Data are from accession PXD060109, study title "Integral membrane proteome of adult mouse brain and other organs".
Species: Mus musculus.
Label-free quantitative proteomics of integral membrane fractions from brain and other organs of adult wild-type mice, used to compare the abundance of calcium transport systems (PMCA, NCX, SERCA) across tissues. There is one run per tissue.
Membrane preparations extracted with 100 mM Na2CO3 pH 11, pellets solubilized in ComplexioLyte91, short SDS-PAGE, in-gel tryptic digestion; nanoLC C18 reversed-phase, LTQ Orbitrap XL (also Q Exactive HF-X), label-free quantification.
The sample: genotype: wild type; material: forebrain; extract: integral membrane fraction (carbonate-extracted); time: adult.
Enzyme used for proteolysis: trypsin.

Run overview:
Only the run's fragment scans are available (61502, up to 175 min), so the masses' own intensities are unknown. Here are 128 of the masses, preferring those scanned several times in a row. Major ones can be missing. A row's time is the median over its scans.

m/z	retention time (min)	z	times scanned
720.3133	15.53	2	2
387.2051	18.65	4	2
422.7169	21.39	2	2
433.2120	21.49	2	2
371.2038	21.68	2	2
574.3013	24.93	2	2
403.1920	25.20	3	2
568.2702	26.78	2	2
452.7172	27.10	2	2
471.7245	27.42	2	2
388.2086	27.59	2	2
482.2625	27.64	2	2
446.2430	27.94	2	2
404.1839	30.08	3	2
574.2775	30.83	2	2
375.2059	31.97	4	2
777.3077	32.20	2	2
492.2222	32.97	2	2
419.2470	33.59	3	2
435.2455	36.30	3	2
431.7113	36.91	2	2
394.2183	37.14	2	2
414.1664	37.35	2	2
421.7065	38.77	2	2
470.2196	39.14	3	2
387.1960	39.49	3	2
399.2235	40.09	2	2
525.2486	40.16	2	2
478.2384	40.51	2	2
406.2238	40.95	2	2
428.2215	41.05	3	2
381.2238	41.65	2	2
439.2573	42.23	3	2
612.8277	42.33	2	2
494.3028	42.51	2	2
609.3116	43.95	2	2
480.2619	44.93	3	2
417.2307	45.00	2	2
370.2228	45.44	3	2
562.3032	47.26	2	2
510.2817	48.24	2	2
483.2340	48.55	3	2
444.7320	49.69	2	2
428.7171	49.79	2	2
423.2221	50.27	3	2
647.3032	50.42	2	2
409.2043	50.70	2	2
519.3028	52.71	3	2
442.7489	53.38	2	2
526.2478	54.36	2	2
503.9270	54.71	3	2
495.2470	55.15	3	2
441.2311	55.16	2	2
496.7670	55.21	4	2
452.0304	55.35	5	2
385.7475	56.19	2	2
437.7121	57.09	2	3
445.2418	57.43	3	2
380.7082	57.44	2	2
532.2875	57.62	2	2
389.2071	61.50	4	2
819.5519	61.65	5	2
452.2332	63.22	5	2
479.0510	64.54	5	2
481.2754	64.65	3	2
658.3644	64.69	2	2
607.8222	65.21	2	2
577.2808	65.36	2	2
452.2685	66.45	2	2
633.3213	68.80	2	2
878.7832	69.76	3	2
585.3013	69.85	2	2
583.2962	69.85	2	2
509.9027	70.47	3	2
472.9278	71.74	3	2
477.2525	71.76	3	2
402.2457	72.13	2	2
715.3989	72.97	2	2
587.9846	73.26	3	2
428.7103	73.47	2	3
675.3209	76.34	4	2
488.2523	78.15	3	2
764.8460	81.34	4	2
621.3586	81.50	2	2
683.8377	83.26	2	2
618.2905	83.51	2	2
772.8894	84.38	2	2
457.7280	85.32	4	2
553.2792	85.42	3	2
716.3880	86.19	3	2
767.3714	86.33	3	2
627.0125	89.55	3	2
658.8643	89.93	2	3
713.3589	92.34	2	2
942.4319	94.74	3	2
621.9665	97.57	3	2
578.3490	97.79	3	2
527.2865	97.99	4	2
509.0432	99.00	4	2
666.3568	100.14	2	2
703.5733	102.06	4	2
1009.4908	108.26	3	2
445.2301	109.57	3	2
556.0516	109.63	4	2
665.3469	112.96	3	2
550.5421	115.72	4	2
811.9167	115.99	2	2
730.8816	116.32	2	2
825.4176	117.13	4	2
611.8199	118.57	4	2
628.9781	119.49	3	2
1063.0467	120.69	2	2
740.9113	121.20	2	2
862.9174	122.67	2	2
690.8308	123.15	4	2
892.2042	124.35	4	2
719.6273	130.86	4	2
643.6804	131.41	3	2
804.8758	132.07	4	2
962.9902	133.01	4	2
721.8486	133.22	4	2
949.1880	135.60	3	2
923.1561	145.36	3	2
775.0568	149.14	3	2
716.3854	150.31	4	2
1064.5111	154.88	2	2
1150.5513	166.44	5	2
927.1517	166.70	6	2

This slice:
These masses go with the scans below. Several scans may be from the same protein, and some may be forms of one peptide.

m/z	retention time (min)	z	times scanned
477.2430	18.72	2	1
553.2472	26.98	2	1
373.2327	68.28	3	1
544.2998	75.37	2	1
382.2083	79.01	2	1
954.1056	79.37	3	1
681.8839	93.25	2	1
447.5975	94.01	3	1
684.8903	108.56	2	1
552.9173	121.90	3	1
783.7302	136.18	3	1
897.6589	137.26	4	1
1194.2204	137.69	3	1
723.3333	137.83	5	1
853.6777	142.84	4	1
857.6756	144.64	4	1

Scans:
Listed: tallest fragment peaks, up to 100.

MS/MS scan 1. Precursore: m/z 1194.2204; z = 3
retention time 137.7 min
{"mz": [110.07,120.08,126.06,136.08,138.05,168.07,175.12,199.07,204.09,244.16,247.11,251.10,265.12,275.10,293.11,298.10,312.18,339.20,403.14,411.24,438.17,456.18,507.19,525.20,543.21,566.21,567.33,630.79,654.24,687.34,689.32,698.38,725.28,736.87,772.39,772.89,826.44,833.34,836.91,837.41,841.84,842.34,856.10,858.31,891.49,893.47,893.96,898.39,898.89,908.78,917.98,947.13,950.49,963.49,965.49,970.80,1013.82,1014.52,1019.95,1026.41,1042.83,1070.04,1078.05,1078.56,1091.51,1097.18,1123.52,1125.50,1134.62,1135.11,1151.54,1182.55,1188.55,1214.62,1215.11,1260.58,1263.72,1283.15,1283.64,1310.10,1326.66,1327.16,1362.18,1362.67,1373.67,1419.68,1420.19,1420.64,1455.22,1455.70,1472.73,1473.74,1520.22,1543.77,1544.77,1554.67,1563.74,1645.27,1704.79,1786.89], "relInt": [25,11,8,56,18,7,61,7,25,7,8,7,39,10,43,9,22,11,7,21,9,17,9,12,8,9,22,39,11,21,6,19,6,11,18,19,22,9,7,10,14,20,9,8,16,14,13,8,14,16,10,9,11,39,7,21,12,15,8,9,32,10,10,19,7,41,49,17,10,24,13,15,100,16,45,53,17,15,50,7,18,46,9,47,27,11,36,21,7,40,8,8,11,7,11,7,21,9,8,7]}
Assigned peaks: 175.12 is y1; 312.18 is y2; 411.24 is y3; 567.33 is y5; 698.38 is y6; 826.44 is y7; 963.49 is y8; 1123.52 is y9; 1260.58 is y10; 630.79 is y10++; 1373.67 is y11; 687.34 is y11++; 1472.73 is y12; 736.87 is y12++; 1543.77 is y13; 772.39 is y13++; 836.91 is y14++; 893.47 is y15++; 1078.05 is y18++; 1214.62 is y20++; 1283.15 is y21++; 1326.66 is y22++; 1362.18 is y23++; 1419.68 is y24++; 1455.22 is y25++; 293.11 is b2; 456.18 is b3; 543.21 is b4; 858.31 is b7; 841.84 is b14++; 898.39 is b15++; 1455.70 is y12-NH3; 275.10 is b2-H2O; 438.17 is b3-H2O; 525.20 is b4-H2O; 654.24 is b5-H2O; 725.28 is b6-H2O; 833.34 is b14-NH3++; 265.12 is a2; 1188.55 is prec-NH3+++; 251.10 is internal-YS; 298.10 is internal-HC[+57.0215]; 403.14 is internal-SEAD; 110.07 is immonium H; 136.08 is immonium Y; 772.89 is y13++ M+1; 837.41 is y14++ M+1; 842.34 is b14++ M+1; 898.89 is b15++ M+1; 1078.56 is y18++ M+1; 1327.16 is y22++ M+1; 1420.19 is y24++ M+1; 1473.74 is y12 M+1; 1544.77 is y13 M+1
Peptide matches: {"EYYSEADASHC[+57.0215]IQQILEAVLHC[+57.0215]HQMGVVHR": "confident, 99%"}

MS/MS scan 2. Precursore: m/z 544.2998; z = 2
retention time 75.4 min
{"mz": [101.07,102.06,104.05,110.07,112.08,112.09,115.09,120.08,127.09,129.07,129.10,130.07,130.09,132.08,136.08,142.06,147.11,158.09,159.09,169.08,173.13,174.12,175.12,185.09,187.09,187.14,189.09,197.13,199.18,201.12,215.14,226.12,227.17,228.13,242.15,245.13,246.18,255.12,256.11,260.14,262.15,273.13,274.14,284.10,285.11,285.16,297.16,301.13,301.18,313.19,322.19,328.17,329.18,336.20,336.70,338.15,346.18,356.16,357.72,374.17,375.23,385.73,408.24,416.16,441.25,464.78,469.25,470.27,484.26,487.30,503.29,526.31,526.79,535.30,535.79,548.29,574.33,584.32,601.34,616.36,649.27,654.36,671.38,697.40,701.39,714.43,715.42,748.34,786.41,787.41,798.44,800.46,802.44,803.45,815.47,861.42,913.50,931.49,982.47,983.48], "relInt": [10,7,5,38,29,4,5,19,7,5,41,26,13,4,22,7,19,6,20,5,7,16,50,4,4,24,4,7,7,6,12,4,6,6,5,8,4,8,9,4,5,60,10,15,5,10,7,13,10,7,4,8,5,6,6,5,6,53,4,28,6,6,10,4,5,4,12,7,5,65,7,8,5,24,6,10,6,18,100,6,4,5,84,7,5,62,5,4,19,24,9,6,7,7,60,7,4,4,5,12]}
Assigned peaks: 175.12 is y1; 487.30 is y4; 601.34 is y5; 301.18 is y5++; 714.43 is y6; 357.72 is y6++; 815.47 is y7; 408.24 is y7++; 464.78 is y8++; 273.13 is b2; 374.17 is b3; 158.09 is y1-NH3; 470.27 is y4-NH3; 584.32 is y5-NH3; 697.40 is y6-NH3; 255.12 is b2-H2O; 356.16 is b3-H2O; 469.25 is b4-H2O; 245.13 is a2; 346.18 is a3; 535.30 is prec-H2O++; 535.79 is prec-NH3++; 185.09 is internal-PS; 187.14 is internal-LT-CO; 197.13 is internal-LT-H2O; 215.14 is internal-LT; 228.13 is internal-IN; 313.19 is internal-PSK; 329.18 is internal-TIN; 104.05 is immonium M; 112.09 is immonium R-NH3
Peptide matches: {"[+27.9949]-MLTINPSKR": "fairly confident, 85%"}

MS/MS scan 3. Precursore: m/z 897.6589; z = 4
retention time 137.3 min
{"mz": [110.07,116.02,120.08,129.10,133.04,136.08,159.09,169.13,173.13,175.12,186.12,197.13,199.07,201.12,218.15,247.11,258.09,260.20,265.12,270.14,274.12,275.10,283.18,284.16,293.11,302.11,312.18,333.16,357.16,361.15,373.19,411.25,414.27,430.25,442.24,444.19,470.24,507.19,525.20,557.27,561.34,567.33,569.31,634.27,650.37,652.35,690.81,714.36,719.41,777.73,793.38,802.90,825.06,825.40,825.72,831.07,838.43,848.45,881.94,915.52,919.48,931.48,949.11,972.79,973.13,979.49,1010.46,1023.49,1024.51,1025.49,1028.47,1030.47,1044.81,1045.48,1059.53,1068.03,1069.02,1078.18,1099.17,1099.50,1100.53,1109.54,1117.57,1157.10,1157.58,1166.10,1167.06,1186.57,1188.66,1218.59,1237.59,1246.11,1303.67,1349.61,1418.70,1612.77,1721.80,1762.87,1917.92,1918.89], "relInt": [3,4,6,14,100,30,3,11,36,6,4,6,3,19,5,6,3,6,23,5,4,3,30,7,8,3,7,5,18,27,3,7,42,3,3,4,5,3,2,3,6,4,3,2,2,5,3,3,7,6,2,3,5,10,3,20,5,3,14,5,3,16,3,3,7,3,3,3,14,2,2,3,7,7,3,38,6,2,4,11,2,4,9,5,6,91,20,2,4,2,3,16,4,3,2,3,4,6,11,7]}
Assigned peaks: 175.12 is y1; 312.18 is y2; 411.25 is y3; 567.33 is y5; 714.36 is y6; 979.49 is y8; 634.27 is y10++; 690.81 is y11++; 949.11 is y24+++; 972.79 is y25+++; 1044.81 is y27+++; 1099.17 is y28+++; 293.11 is b2; 650.37 is y6-CH4SO; 825.40 is y7-NH3; 275.10 is b2-H2O; 525.20 is b4-H2O; 265.12 is a2; 110.07 is immonium H; 133.04 is immonium C(cam); 136.08 is immonium Y; 973.13 is y25+++ M+1; 1099.50 is y28+++ M+1
Peptide matches: {"EYYSEADASHC[+57.0215]IQQILEAVLHC[+47.9847]HQM[+15.9949]GVVHR": "tentative, 40%"}

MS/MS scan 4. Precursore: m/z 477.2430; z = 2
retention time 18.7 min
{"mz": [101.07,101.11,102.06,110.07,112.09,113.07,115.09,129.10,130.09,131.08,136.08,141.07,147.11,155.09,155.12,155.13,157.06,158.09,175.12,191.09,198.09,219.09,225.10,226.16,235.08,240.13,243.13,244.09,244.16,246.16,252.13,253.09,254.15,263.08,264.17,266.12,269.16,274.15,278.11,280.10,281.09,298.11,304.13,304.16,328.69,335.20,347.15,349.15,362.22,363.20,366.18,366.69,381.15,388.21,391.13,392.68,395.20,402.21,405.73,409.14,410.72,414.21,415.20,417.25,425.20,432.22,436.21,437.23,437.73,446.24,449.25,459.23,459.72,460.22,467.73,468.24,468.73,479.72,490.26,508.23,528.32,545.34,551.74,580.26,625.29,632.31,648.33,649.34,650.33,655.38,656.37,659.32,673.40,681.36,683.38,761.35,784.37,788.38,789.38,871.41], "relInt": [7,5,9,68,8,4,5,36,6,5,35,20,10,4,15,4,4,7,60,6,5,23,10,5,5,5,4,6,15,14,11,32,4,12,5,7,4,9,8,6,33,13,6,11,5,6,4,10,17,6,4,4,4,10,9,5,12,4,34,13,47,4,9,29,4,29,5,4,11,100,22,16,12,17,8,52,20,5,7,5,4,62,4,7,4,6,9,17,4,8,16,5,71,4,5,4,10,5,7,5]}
Assigned peaks: 175.12 is y1; 304.16 is y2; 417.25 is y3; 545.34 is y4; 673.40 is y5; 405.73 is y6++; 281.09 is b2; 409.14 is b3; 650.33 is b5; 158.09 is y1-NH3; 528.32 is y4-NH3; 264.17 is y4-H2O++; 655.38 is y5-H2O; 656.37 is y5-NH3; 328.69 is y5-NH3++; 263.08 is b2-H2O; 391.13 is b3-H2O; 632.31 is b5-H2O; 761.35 is b6-H2O; 253.09 is a2; 381.15 is a3; 468.24 is prec-H2O++; 468.73 is prec-NH3++; 266.12 is internal-HQ; 101.07 is immonium Q; 101.11 is immonium K; 102.06 is immonium E; 110.07 is immonium H; 112.09 is immonium R-NH3
Peptide matches: {"[+27.9949]-DHQKLER": "fairly confident, 85%"}

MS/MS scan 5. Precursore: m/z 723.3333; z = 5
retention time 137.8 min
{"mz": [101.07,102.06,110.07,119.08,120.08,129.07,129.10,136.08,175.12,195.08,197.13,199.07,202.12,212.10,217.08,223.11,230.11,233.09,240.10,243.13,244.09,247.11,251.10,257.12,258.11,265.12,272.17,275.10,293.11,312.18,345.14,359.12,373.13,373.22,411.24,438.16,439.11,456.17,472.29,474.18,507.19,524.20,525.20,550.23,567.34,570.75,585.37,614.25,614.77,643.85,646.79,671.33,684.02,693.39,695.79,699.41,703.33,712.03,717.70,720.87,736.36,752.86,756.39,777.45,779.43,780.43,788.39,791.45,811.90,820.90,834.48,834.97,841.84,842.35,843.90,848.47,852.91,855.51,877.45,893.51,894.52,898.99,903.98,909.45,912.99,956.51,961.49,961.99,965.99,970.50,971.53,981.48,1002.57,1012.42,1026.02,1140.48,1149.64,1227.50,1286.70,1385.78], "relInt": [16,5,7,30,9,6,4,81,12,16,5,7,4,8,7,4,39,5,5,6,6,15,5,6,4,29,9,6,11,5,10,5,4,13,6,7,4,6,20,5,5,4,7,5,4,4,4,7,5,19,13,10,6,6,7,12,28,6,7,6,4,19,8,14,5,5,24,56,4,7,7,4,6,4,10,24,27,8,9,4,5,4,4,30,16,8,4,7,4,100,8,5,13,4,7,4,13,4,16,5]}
Assigned peaks: 175.12 is y1; 312.18 is y2; 411.24 is y3; 567.34 is y5; 646.79 is y10++; 703.33 is y11++; 752.86 is y12++; 788.39 is y13++; 852.91 is y14++; 909.45 is y15++; 965.99 is y16++; 293.11 is b2; 456.17 is b3; 841.84 is b14++; 671.33 is y11-CH4SO++; 720.87 is y12-CH4SO++; 756.39 is y13-CH4SO++; 820.90 is y14-CH4SO++; 843.90 is y14-H2O++; 877.45 is y15-CH4SO++; 275.10 is b2-H2O; 438.16 is b3-H2O; 525.20 is b4-H2O; 102.06 is a1; 265.12 is a2; 258.11 is internal-ADA; 345.14 is internal-ADAS; 101.07 is immonium Q; 110.07 is immonium H; 136.08 is immonium Y
Peptide matches: {"EYYSEADASHC[+57.0215]IQQILEAVLH[+15.9949]C[+57.0215]HQM[+15.9949]GVVHR": "doubtful, 20%", "EYYSEADASHC[+57.0215]IQQILEAVLHC[+57.0215]H[+15.9949]QM[+15.9949]GVVHR": "doubtful, 20%"}

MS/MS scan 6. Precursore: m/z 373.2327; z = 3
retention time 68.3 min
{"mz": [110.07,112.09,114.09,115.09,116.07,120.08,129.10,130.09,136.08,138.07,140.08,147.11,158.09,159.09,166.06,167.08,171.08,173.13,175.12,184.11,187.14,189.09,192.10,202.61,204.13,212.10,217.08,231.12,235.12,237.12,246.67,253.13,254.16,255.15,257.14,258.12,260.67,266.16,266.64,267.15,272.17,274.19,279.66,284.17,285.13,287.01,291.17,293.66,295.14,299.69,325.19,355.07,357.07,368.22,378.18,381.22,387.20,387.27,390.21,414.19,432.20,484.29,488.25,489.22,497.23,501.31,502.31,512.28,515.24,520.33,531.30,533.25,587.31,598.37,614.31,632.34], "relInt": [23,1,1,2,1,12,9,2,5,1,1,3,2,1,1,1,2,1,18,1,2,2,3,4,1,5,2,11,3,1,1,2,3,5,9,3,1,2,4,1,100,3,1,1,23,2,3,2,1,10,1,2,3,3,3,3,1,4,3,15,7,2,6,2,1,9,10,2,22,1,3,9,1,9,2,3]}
Assigned peaks: 175.12 is y1; 274.19 is y2; 387.27 is y3; 501.31 is y4; 598.37 is y5; 299.69 is y5++; 368.22 is y6++; 520.33 is b4; 260.67 is b4++; 158.09 is y1-NH3; 484.29 is y4-NH3; 291.17 is y5-NH3++; 502.31 is b4-H2O; 114.09 is a1; 325.19 is internal-PNI; 110.07 is immonium H; 112.09 is immonium R-NH3
Peptide matches: {"[+27.9949]-LLKHPNIVR": "leaning, 80%", "LLK[+27.9949]HPNIVR": "doubtful, 5%"}

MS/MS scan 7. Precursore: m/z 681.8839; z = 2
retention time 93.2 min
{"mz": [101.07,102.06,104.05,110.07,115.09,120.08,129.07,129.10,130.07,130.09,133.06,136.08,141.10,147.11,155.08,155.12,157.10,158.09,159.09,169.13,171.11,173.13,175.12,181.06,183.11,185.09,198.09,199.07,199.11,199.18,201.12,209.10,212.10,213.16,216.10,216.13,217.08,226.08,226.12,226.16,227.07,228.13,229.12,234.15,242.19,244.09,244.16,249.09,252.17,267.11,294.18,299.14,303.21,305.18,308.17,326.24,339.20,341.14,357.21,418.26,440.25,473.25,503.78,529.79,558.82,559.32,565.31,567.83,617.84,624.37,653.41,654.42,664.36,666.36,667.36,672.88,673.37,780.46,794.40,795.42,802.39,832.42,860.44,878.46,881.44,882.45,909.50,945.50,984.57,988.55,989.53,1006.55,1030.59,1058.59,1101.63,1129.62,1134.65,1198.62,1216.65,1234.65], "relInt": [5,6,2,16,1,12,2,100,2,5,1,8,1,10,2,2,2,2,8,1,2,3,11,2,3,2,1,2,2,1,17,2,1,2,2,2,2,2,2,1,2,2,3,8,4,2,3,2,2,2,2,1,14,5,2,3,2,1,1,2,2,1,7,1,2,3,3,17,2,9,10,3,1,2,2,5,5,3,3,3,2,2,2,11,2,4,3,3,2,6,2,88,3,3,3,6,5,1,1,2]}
Assigned peaks: 147.11 is y1; 234.15 is y2; 305.18 is y3; 418.26 is y4; 909.50 is y8; 1006.55 is y9; 503.78 is y9++; 1134.65 is y10; 567.83 is y10++; 624.37 is y11++; 229.12 is b2; 357.21 is b3; 832.42 is b7; 945.50 is b8; 473.25 is b8++; 1058.59 is b9; 529.79 is b9++; 1129.62 is b10; 565.31 is b10++; 1216.65 is b11; 129.10 is y1-H2O; 130.09 is y1-NH3; 216.13 is y2-H2O; 988.55 is y9-H2O; 989.53 is y9-NH3; 558.82 is y10-H2O++; 559.32 is y10-NH3++; 339.20 is b3-H2O; 201.12 is a2; 1030.59 is a9; 1101.63 is a10; 672.88 is prec-H2O++; 673.37 is prec-NH3++; 226.16 is internal-KP; 228.13 is internal-NL; 242.19 is internal-LK
Peptide matches: {"DLKPENLLLASK and a sodium ion in place of a proton (+21.982 Da), position not fixed by the fragments": "fairly confident, 90%"}

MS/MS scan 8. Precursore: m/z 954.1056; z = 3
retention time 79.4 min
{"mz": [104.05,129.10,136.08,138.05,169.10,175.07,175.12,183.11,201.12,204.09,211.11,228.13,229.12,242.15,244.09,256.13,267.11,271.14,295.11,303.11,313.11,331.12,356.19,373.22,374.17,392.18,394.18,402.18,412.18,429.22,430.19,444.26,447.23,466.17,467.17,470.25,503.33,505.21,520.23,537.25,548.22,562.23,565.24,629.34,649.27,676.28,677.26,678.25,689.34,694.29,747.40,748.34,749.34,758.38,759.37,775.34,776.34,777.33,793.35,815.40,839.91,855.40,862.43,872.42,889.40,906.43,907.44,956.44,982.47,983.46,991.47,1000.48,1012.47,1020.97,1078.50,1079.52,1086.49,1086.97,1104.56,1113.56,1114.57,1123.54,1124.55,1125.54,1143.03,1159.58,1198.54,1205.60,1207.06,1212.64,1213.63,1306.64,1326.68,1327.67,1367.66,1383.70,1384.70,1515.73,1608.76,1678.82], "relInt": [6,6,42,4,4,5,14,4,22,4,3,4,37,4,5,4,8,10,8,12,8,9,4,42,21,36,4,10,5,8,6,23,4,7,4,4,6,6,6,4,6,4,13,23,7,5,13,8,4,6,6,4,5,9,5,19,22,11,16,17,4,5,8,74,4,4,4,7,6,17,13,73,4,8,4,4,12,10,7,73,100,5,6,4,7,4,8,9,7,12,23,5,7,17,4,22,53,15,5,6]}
Assigned peaks: 175.12 is y1; 503.33 is y4; 747.40 is y6; 862.43 is y7; 991.47 is y8; 1104.56 is y9; 1205.60 is y10; 1306.64 is y11; 1608.76 is y14; 956.44 is y17++; 1020.97 is y18++; 1086.49 is y19++; 1143.03 is y20++; 1207.06 is y21++; 175.07 is b2; 1198.54 is y21-NH3++; 244.09 is b3-H2O; 331.12 is b4-H2O; 430.19 is b5-H2O; 104.05 is immonium M
Peptide matches: {"SSSSVQLMESSESTNTTIEDEDTKVR": "fairly confident, 90%"}

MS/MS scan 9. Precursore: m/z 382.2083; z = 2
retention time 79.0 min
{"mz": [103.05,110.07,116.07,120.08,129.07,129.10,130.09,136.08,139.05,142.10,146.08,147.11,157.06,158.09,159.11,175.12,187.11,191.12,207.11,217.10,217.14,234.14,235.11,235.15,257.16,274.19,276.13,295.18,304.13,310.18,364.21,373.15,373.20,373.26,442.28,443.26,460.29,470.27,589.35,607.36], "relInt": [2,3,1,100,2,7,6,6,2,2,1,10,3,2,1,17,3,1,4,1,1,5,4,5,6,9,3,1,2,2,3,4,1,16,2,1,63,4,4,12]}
Assigned peaks: 175.12 is y1; 274.19 is y2; 373.26 is y3; 460.29 is y4; 607.36 is y5; 157.06 is b2; 304.13 is b3; 158.09 is y1-NH3; 257.16 is y2-NH3; 442.28 is y4-H2O; 443.26 is y4-NH3; 589.35 is y5-H2O; 295.18 is y5-H2O++; 139.05 is b2-H2O; 373.15 is b4-H2O; 129.07 is a2; 276.13 is a3; 373.20 is prec-H2O++; 159.11 is internal-SV-CO; 187.11 is internal-SV; 207.11 is internal-FS-CO; 217.10 is internal-FS-H2O; 235.11 is internal-FS; 120.08 is immonium F
Peptide matches: {"[+27.9949]-GAFSVVR": "fairly confident, 90%"}

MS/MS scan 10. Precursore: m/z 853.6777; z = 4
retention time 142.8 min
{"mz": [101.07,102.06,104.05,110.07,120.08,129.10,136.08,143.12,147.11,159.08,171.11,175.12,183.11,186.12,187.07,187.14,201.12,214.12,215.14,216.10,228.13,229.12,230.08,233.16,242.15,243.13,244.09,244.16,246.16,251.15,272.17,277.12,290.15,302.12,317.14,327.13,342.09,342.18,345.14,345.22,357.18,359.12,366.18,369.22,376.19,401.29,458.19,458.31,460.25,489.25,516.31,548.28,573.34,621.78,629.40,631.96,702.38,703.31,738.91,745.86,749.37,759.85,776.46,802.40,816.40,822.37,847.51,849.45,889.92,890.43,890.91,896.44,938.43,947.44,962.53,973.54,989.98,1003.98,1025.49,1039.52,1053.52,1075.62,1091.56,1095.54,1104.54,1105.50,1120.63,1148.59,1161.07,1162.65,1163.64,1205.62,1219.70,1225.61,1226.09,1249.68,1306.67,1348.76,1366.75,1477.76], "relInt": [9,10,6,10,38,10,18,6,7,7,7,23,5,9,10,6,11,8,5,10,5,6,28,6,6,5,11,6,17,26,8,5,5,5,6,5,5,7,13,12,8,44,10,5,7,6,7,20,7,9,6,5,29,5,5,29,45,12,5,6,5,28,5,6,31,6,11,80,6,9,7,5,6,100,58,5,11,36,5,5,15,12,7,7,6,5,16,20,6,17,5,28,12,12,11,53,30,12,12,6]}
Assigned peaks: 175.12 is y1; 246.16 is y2; 345.22 is y3; 458.31 is y4; 573.34 is y5; 702.38 is y6; 849.45 is y7; 962.53 is y8; 1091.56 is y9; 1148.59 is y10; 1205.62 is y11; 1306.67 is y12; 251.15 is b2; 366.18 is b3; 1105.50 is b10; 621.78 is b11++; 703.31 is b12++; 759.85 is b13++; 816.40 is b14++; 889.92 is b15++; 947.44 is b16++; 631.96 is b16+++; 1003.98 is b17++; 1053.52 is b18++; 1161.07 is b21++; 548.28 is b5-H2O; 938.43 is b16-H2O++; 143.12 is internal-VA-CO; 159.08 is internal-TG; 171.11 is internal-VA; 183.11 is internal-SI-H2O; 187.07 is internal-EG; 201.12 is internal-SI; 215.14 is internal-EL-CO; 216.10 is internal-TGG; 229.12 is internal-DL; 243.13 is internal-EL; 244.09 is internal-GGE; 277.12 is internal-FE; 345.14 is internal-TGGE; 357.18 is internal-GGEL; 376.19 is internal-IFD; 102.06 is immonium E; 110.07 is immonium H; 120.08 is immonium F; 136.08 is immonium Y
Peptide matches: {"LHDSISEEGHHYLIFDLVTGGELFEDIVAR": "confident, 99%"}

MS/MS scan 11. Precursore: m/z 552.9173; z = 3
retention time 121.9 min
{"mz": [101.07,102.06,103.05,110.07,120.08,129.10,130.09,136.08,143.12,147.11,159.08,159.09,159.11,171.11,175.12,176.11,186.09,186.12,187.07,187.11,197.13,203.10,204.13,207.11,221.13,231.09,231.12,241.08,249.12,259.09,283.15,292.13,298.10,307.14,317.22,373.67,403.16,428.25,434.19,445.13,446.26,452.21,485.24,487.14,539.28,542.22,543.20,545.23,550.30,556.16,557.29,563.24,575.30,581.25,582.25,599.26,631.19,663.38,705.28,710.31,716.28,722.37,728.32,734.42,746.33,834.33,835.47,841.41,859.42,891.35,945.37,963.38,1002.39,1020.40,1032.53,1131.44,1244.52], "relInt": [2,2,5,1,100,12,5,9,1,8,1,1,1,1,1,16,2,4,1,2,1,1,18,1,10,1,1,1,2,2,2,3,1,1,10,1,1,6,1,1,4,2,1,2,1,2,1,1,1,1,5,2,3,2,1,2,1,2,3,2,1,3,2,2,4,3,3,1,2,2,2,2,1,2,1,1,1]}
Assigned peaks: 147.11 is y1; 204.13 is y2; 317.22 is y3; 159.11 is y3++; 446.26 is y4; 599.26 is y5; 746.33 is y6; 373.67 is y6++; 859.42 is y7; 249.12 is b2; 129.10 is y1-H2O; 130.09 is y1-NH3; 186.12 is y2-H2O; 187.11 is y2-NH3; 428.25 is y4-H2O; 581.25 is y5-H2O; 728.32 is y6-H2O; 841.41 is y7-H2O; 485.24 is y8-H2O++; 231.12 is b2-H2O; 221.13 is a2; 143.12 is internal-LG-CO; 171.11 is internal-LG; 241.08 is internal-EE-H2O; 259.09 is internal-EE; 292.13 is internal-YQ; 542.22 is internal-QLFE[+23.9581]; 543.20 is internal-LFE[+23.9581]E; 101.07 is immonium Q; 102.06 is immonium E; 120.08 is immonium F; 136.08 is immonium Y
Peptide matches: {"FTEEYQLFEELGK with an aluminium ion in place of three protons (+23.958 Da) (unlocalised)": "fairly confident, 90%"}

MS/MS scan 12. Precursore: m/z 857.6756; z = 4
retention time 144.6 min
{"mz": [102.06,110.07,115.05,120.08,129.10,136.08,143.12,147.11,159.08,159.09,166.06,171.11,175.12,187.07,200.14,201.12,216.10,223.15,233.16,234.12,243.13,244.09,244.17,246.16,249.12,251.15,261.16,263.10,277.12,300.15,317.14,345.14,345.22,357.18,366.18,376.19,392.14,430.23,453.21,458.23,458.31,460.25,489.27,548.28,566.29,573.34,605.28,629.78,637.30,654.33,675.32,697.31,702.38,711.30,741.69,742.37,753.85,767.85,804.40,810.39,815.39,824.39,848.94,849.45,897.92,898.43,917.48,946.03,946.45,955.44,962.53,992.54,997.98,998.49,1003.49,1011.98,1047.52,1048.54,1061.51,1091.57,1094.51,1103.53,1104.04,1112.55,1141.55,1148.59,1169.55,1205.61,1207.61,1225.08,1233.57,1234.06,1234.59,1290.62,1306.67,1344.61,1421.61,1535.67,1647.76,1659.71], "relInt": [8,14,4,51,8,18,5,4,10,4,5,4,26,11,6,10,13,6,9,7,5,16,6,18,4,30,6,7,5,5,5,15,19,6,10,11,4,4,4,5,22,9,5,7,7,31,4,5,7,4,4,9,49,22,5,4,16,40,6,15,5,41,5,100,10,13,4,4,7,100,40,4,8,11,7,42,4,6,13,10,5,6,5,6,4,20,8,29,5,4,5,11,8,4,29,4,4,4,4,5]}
Assigned peaks: 175.12 is y1; 246.16 is y2; 345.22 is y3; 458.31 is y4; 573.34 is y5; 702.38 is y6; 849.45 is y7; 962.53 is y8; 1091.57 is y9; 1148.59 is y10; 1205.61 is y11; 1306.67 is y12; 251.15 is b2; 366.18 is b3; 453.21 is b4; 566.29 is b5; 629.78 is b11++; 1421.61 is b12; 711.30 is b12++; 767.85 is b13++; 1647.76 is b14; 824.39 is b14++; 897.92 is b15++; 955.44 is b16++; 637.30 is b16+++; 1011.98 is b17++; 1061.51 is b18++; 741.69 is b19+++; 1233.57 is b22++; 548.28 is b5-H2O; 815.39 is b14-H2O++; 946.45 is b16-H2O++; 223.15 is a2; 115.05 is internal-GG; 143.12 is internal-VA-CO; 159.08 is internal-TG; 171.11 is internal-VA; 187.07 is internal-EG; 201.12 is internal-SI; 216.10 is internal-TGG; 233.16 is internal-IF-CO; 243.13 is internal-EL; 244.09 is internal-GGE; 249.12 is internal-FE-CO; 261.16 is internal-IF; 263.10 is internal-FD; 277.12 is internal-FE; 300.15 is internal-GEL; 345.14 is internal-TGGE; 357.18 is internal-GGEL; 376.19 is internal-IFD; 392.14 is internal-FED; 489.27 is internal-LIFD; 102.06 is immonium E; 110.07 is immonium H; 120.08 is immonium F; 136.08 is immonium Y; 898.43 is b15++ M+1; 1234.06 is b22++ M+1
Peptide matches: {"LHDSISEEGH[+15.9949]HYLIFDLVTGGELFEDIVAR": "doubtful, 35%", "LHDSISEEGHH[+15.9949]YLIFDLVTGGELFEDIVAR": "doubtful, 35%"}

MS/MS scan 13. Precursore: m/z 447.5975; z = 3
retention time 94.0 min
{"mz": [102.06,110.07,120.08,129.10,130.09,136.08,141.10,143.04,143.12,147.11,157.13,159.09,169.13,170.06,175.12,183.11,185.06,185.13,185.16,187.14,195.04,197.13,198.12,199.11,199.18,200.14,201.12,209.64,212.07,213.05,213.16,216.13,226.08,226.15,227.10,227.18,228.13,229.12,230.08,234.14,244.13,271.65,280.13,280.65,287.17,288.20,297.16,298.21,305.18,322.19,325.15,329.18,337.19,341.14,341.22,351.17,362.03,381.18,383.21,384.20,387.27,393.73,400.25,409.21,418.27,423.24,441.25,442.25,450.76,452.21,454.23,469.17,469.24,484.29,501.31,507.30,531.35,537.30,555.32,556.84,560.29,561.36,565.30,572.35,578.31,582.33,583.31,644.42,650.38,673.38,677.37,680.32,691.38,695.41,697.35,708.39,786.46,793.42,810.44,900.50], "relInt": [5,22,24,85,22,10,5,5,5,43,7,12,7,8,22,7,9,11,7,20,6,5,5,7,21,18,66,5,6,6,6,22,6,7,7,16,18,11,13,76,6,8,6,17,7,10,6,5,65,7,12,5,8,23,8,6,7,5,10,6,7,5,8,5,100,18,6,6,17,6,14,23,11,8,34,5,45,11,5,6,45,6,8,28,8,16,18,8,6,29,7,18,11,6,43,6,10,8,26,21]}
Compared with scan 7, the neutral mass is about 21.98 Da lighter. The peaks in common include that scan's b2, y1, y2, y3 and y4. Moved by the same mass, divided by the ion's charge: that scan's b7 to 810.44, y10++ to 556.84.
Assigned peaks: 147.11 is y1; 234.14 is y2; 305.18 is y3; 418.27 is y4; 209.64 is y4++; 531.35 is y5; 556.84 is y10++; 229.12 is b2; 583.31 is b5; 697.35 is b6; 810.44 is b7; 129.10 is y1-H2O; 130.09 is y1-NH3; 216.13 is y2-H2O; 287.17 is y3-H2O; 400.25 is y4-H2O; 565.30 is b5-H2O; 680.32 is b6-NH3; 201.12 is a2; 298.21 is internal-LLA; 341.14 is internal-PEN; 341.22 is internal-NLL; 454.23 is internal-PENL; 469.24 is internal-KPEN; 102.06 is immonium E
Peptide matches: {"DLKPENLLLASK": "confident, 99%"}
Probable co-eluting peptide: DNTINLIHTFR (3+), giving 175.12 is y1; 230.08 is b2; 322.19 is y2; 423.24 is y3; 560.29 is y4; 673.38 is y5; 786.46 is y6; 900.50 is y7

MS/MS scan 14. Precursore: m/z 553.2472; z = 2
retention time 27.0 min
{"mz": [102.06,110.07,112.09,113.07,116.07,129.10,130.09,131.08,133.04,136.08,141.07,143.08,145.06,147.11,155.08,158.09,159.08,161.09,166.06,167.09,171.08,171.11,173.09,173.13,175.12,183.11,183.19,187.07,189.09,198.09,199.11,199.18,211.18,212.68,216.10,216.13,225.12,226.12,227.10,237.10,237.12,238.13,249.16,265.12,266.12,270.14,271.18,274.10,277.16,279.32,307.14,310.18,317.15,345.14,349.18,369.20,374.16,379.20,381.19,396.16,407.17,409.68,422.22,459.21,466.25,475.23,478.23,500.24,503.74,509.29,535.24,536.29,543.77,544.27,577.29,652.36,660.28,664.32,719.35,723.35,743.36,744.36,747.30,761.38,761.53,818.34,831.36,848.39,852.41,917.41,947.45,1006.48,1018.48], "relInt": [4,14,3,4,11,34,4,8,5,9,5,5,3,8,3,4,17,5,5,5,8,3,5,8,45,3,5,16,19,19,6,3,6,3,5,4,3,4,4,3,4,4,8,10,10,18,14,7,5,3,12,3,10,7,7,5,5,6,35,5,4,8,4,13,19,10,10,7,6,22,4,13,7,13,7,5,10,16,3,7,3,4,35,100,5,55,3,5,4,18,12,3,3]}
Assigned peaks: 175.12 is y1; 369.20 is y2; 500.24 is y3; 660.28 is y4; 747.30 is y5; 374.16 is y5++; 818.34 is y6; 409.68 is y6++; 917.41 is y7; 459.21 is y7++; 189.09 is b2; 158.09 is y1-NH3; 171.08 is b2-H2O; 270.14 is b3-H2O; 161.09 is a2; 110.07 is immonium H; 112.09 is immonium R-NH3; 133.04 is immonium C(cam)
Peptide matches: {"STVASC[+57.0215]MH[+57.0215]R": "leaning, 75%"}

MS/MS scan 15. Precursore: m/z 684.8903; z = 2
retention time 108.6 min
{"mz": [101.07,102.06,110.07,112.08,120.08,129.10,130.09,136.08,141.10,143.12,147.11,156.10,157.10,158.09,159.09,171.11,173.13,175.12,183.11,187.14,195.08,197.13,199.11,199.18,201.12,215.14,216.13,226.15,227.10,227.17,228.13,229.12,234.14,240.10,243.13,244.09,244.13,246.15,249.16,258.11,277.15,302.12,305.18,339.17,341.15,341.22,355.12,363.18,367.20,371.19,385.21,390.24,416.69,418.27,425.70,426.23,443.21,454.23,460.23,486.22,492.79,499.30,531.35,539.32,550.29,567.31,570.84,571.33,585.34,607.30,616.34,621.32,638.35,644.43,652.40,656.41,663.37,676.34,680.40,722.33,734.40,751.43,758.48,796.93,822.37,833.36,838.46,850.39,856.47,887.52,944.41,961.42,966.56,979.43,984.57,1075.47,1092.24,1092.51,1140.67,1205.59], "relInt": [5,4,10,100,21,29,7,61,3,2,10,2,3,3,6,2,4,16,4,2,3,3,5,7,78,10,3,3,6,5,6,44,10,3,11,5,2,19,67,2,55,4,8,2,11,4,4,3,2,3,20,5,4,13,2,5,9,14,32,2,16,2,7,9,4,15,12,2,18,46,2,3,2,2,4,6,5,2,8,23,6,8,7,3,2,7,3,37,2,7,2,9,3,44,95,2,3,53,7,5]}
Against scan 13, this peptide measures about 28.00 Da heavier. Shared peaks include that scan's b2, y1, y2, y3, y4 and y5. Shifted by that mass, divided by the ion's charge: that scan's y10++ to 570.84.
Assigned peaks: 147.11 is y1; 234.14 is y2; 305.18 is y3; 418.27 is y4; 531.35 is y5; 644.43 is y6; 758.48 is y7; 887.52 is y8; 984.57 is y9; 492.79 is y9++; 1140.67 is y10; 570.84 is y10++; 229.12 is b2; 385.21 is b3; 129.10 is y1-H2O; 130.09 is y1-NH3; 216.13 is y2-H2O; 966.56 is y9-H2O; 367.20 is b3-H2O; 201.12 is a2; 341.15 is internal-PEN; 341.22 is internal-NLL; 454.23 is internal-PENL; 567.31 is internal-PENLL; 680.40 is internal-PENLLL; 102.06 is immonium E
Peptide matches: {"DLK[+27.9949]PENLLLASK": "fairly confident, 90%"}

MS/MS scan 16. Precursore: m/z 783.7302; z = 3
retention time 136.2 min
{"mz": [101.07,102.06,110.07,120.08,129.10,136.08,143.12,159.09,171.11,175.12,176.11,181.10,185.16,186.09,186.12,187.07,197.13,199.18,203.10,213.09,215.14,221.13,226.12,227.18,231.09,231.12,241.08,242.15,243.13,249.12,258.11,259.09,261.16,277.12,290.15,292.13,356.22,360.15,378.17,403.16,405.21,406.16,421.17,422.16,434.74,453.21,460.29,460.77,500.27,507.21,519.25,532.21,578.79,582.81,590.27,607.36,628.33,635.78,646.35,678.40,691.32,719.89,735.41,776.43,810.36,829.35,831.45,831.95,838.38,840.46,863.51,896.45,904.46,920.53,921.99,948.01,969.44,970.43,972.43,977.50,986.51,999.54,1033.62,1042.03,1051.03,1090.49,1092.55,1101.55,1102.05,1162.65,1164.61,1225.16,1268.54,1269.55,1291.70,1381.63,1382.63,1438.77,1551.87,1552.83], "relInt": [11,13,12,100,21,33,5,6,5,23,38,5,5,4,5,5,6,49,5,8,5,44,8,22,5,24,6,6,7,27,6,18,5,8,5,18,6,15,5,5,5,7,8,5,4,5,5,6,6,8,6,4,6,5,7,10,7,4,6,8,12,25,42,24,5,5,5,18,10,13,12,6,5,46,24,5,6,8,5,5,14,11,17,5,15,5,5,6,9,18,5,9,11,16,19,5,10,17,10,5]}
Relative to scan 11, this peptide measures about 692.44 Da heavier. Recurring here: that scan's b2. Moved by the same mass, divided by the ion's charge: scan 11's y5 to 1291.70 (y12 here), y6 to 1438.77 (y13 here), y6++ to 719.89 (y13++ here), y7 to 1551.87 (y14 here).
Assigned peaks: 175.12 is y1; 460.29 is y4; 607.36 is y5; 678.40 is y6; 735.41 is y7; 863.51 is y8; 920.53 is y9; 460.77 is y9++; 1033.62 is y10; 1162.65 is y11; 1291.70 is y12; 646.35 is y12++; 1438.77 is y13; 719.89 is y13++; 1551.87 is y14; 776.43 is y14++; 840.46 is y15++; 921.99 is y16++; 986.51 is y17++; 1051.03 is y18++; 1101.55 is y19++; 249.12 is b2; 378.17 is b3; 507.21 is b4; 831.45 is y15-H2O++; 831.95 is y15-NH3++; 977.50 is y17-H2O++; 1042.03 is y18-H2O++; 1092.55 is y19-H2O++; 231.12 is b2-H2O; 221.13 is a2; 143.12 is internal-LG-CO; 171.11 is internal-LG; 186.12 is internal-GK; 215.14 is internal-EL-CO; 241.08 is internal-EE-H2O; 242.15 is internal-QL; 243.13 is internal-EL; 259.09 is internal-EE; 261.16 is internal-LF; 277.12 is internal-FE; 292.13 is internal-YQ; 403.16 is internal-EYQ-H2O; 405.21 is internal-YQL; 406.16 is internal-FEE; 421.17 is internal-EYQ; 422.16 is internal-EEY; 519.25 is internal-LFEE; 101.07 is immonium Q; 102.06 is immonium E; 120.08 is immonium F; 136.08 is immonium Y; 1102.05 is y19++ M+1
Peptide matches: {"FTEEYQLFEELGKGAFSVVR": "confident, 99%"}
Probable co-eluting peptide: LLEMNLMHAPQVADAILGNQMFTHYDR (4+), giving 227.18 is b2; 290.15 is y2; 356.22 is b3; 453.21 is y3; 590.27 is y4; 691.32 is y5; 838.38 is y6; 1268.54 is y10; 1381.63 is y11

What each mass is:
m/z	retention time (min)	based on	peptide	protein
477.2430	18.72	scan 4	[+27.9949]-DHQKLER	Camk2a (or a close relative)
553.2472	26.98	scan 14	STVASC[+57.0215]MH[+57.0215]R (uncertain)	Camk2a, if the peptide is right
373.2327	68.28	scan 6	[+27.9949]-LLKHPNIVR (site uncertain)	Camk2a (or a close relative)
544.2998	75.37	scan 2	[+27.9949]-MLTINPSKR	Camk2a
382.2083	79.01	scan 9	[+27.9949]-GAFSVVR	Camk2a (or a close relative)
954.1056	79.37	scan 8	SSSSVQLMESSESTNTTIEDEDTKVR	a variant or close relative of Camk2a
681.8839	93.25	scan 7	DLKPENLLLASK and a sodium ion in place of a proton (+21.982 Da), position not fixed by the fragments	Camk2a (or a close relative)
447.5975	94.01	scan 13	DLKPENLLLASK	Camk2a (or a close relative)
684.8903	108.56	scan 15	DLK[+27.9949]PENLLLASK	Camk2a (or a close relative)
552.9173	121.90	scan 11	FTEEYQLFEELGK plus an aluminium ion in place of three protons (+23.958 Da), site not determined	Camk2a
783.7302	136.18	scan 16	FTEEYQLFEELGKGAFSVVR	Camk2a
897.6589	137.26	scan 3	EYYSEADASHC[+57.0215]IQQILEAVLHC[+47.9847]HQM[+15.9949]GVVHR (only a guess)	Camk2a (or a close relative), if the peptide is right
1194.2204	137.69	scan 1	EYYSEADASHC[+57.0215]IQQILEAVLHC[+57.0215]HQMGVVHR	Camk2a (or a close relative)
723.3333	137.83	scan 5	EYYSEADASHC[+57.0215]IQQILEAVLH[+15.9949]C[+57.0215]HQM[+15.9949]GVVHR (only a guess)	Camk2a (or a close relative), if the peptide is right
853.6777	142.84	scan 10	LHDSISEEGHHYLIFDLVTGGELFEDIVAR	Camk2a
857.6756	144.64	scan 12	LHDSISEEGH[+15.9949]HYLIFDLVTGGELFEDIVAR (only a guess)	Camk2a, if the peptide is right

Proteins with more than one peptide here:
- Scans 1, 2, 4, 6, 7, 8, 9, 10, 11, 13, 15 and 16: 10 peptides of Calcium/calmodulin-dependent protein kinase type II subunit alpha (Camk2a, P11798) or of its close relatives. Scans 3, 5, 12 and 14 may belong here too.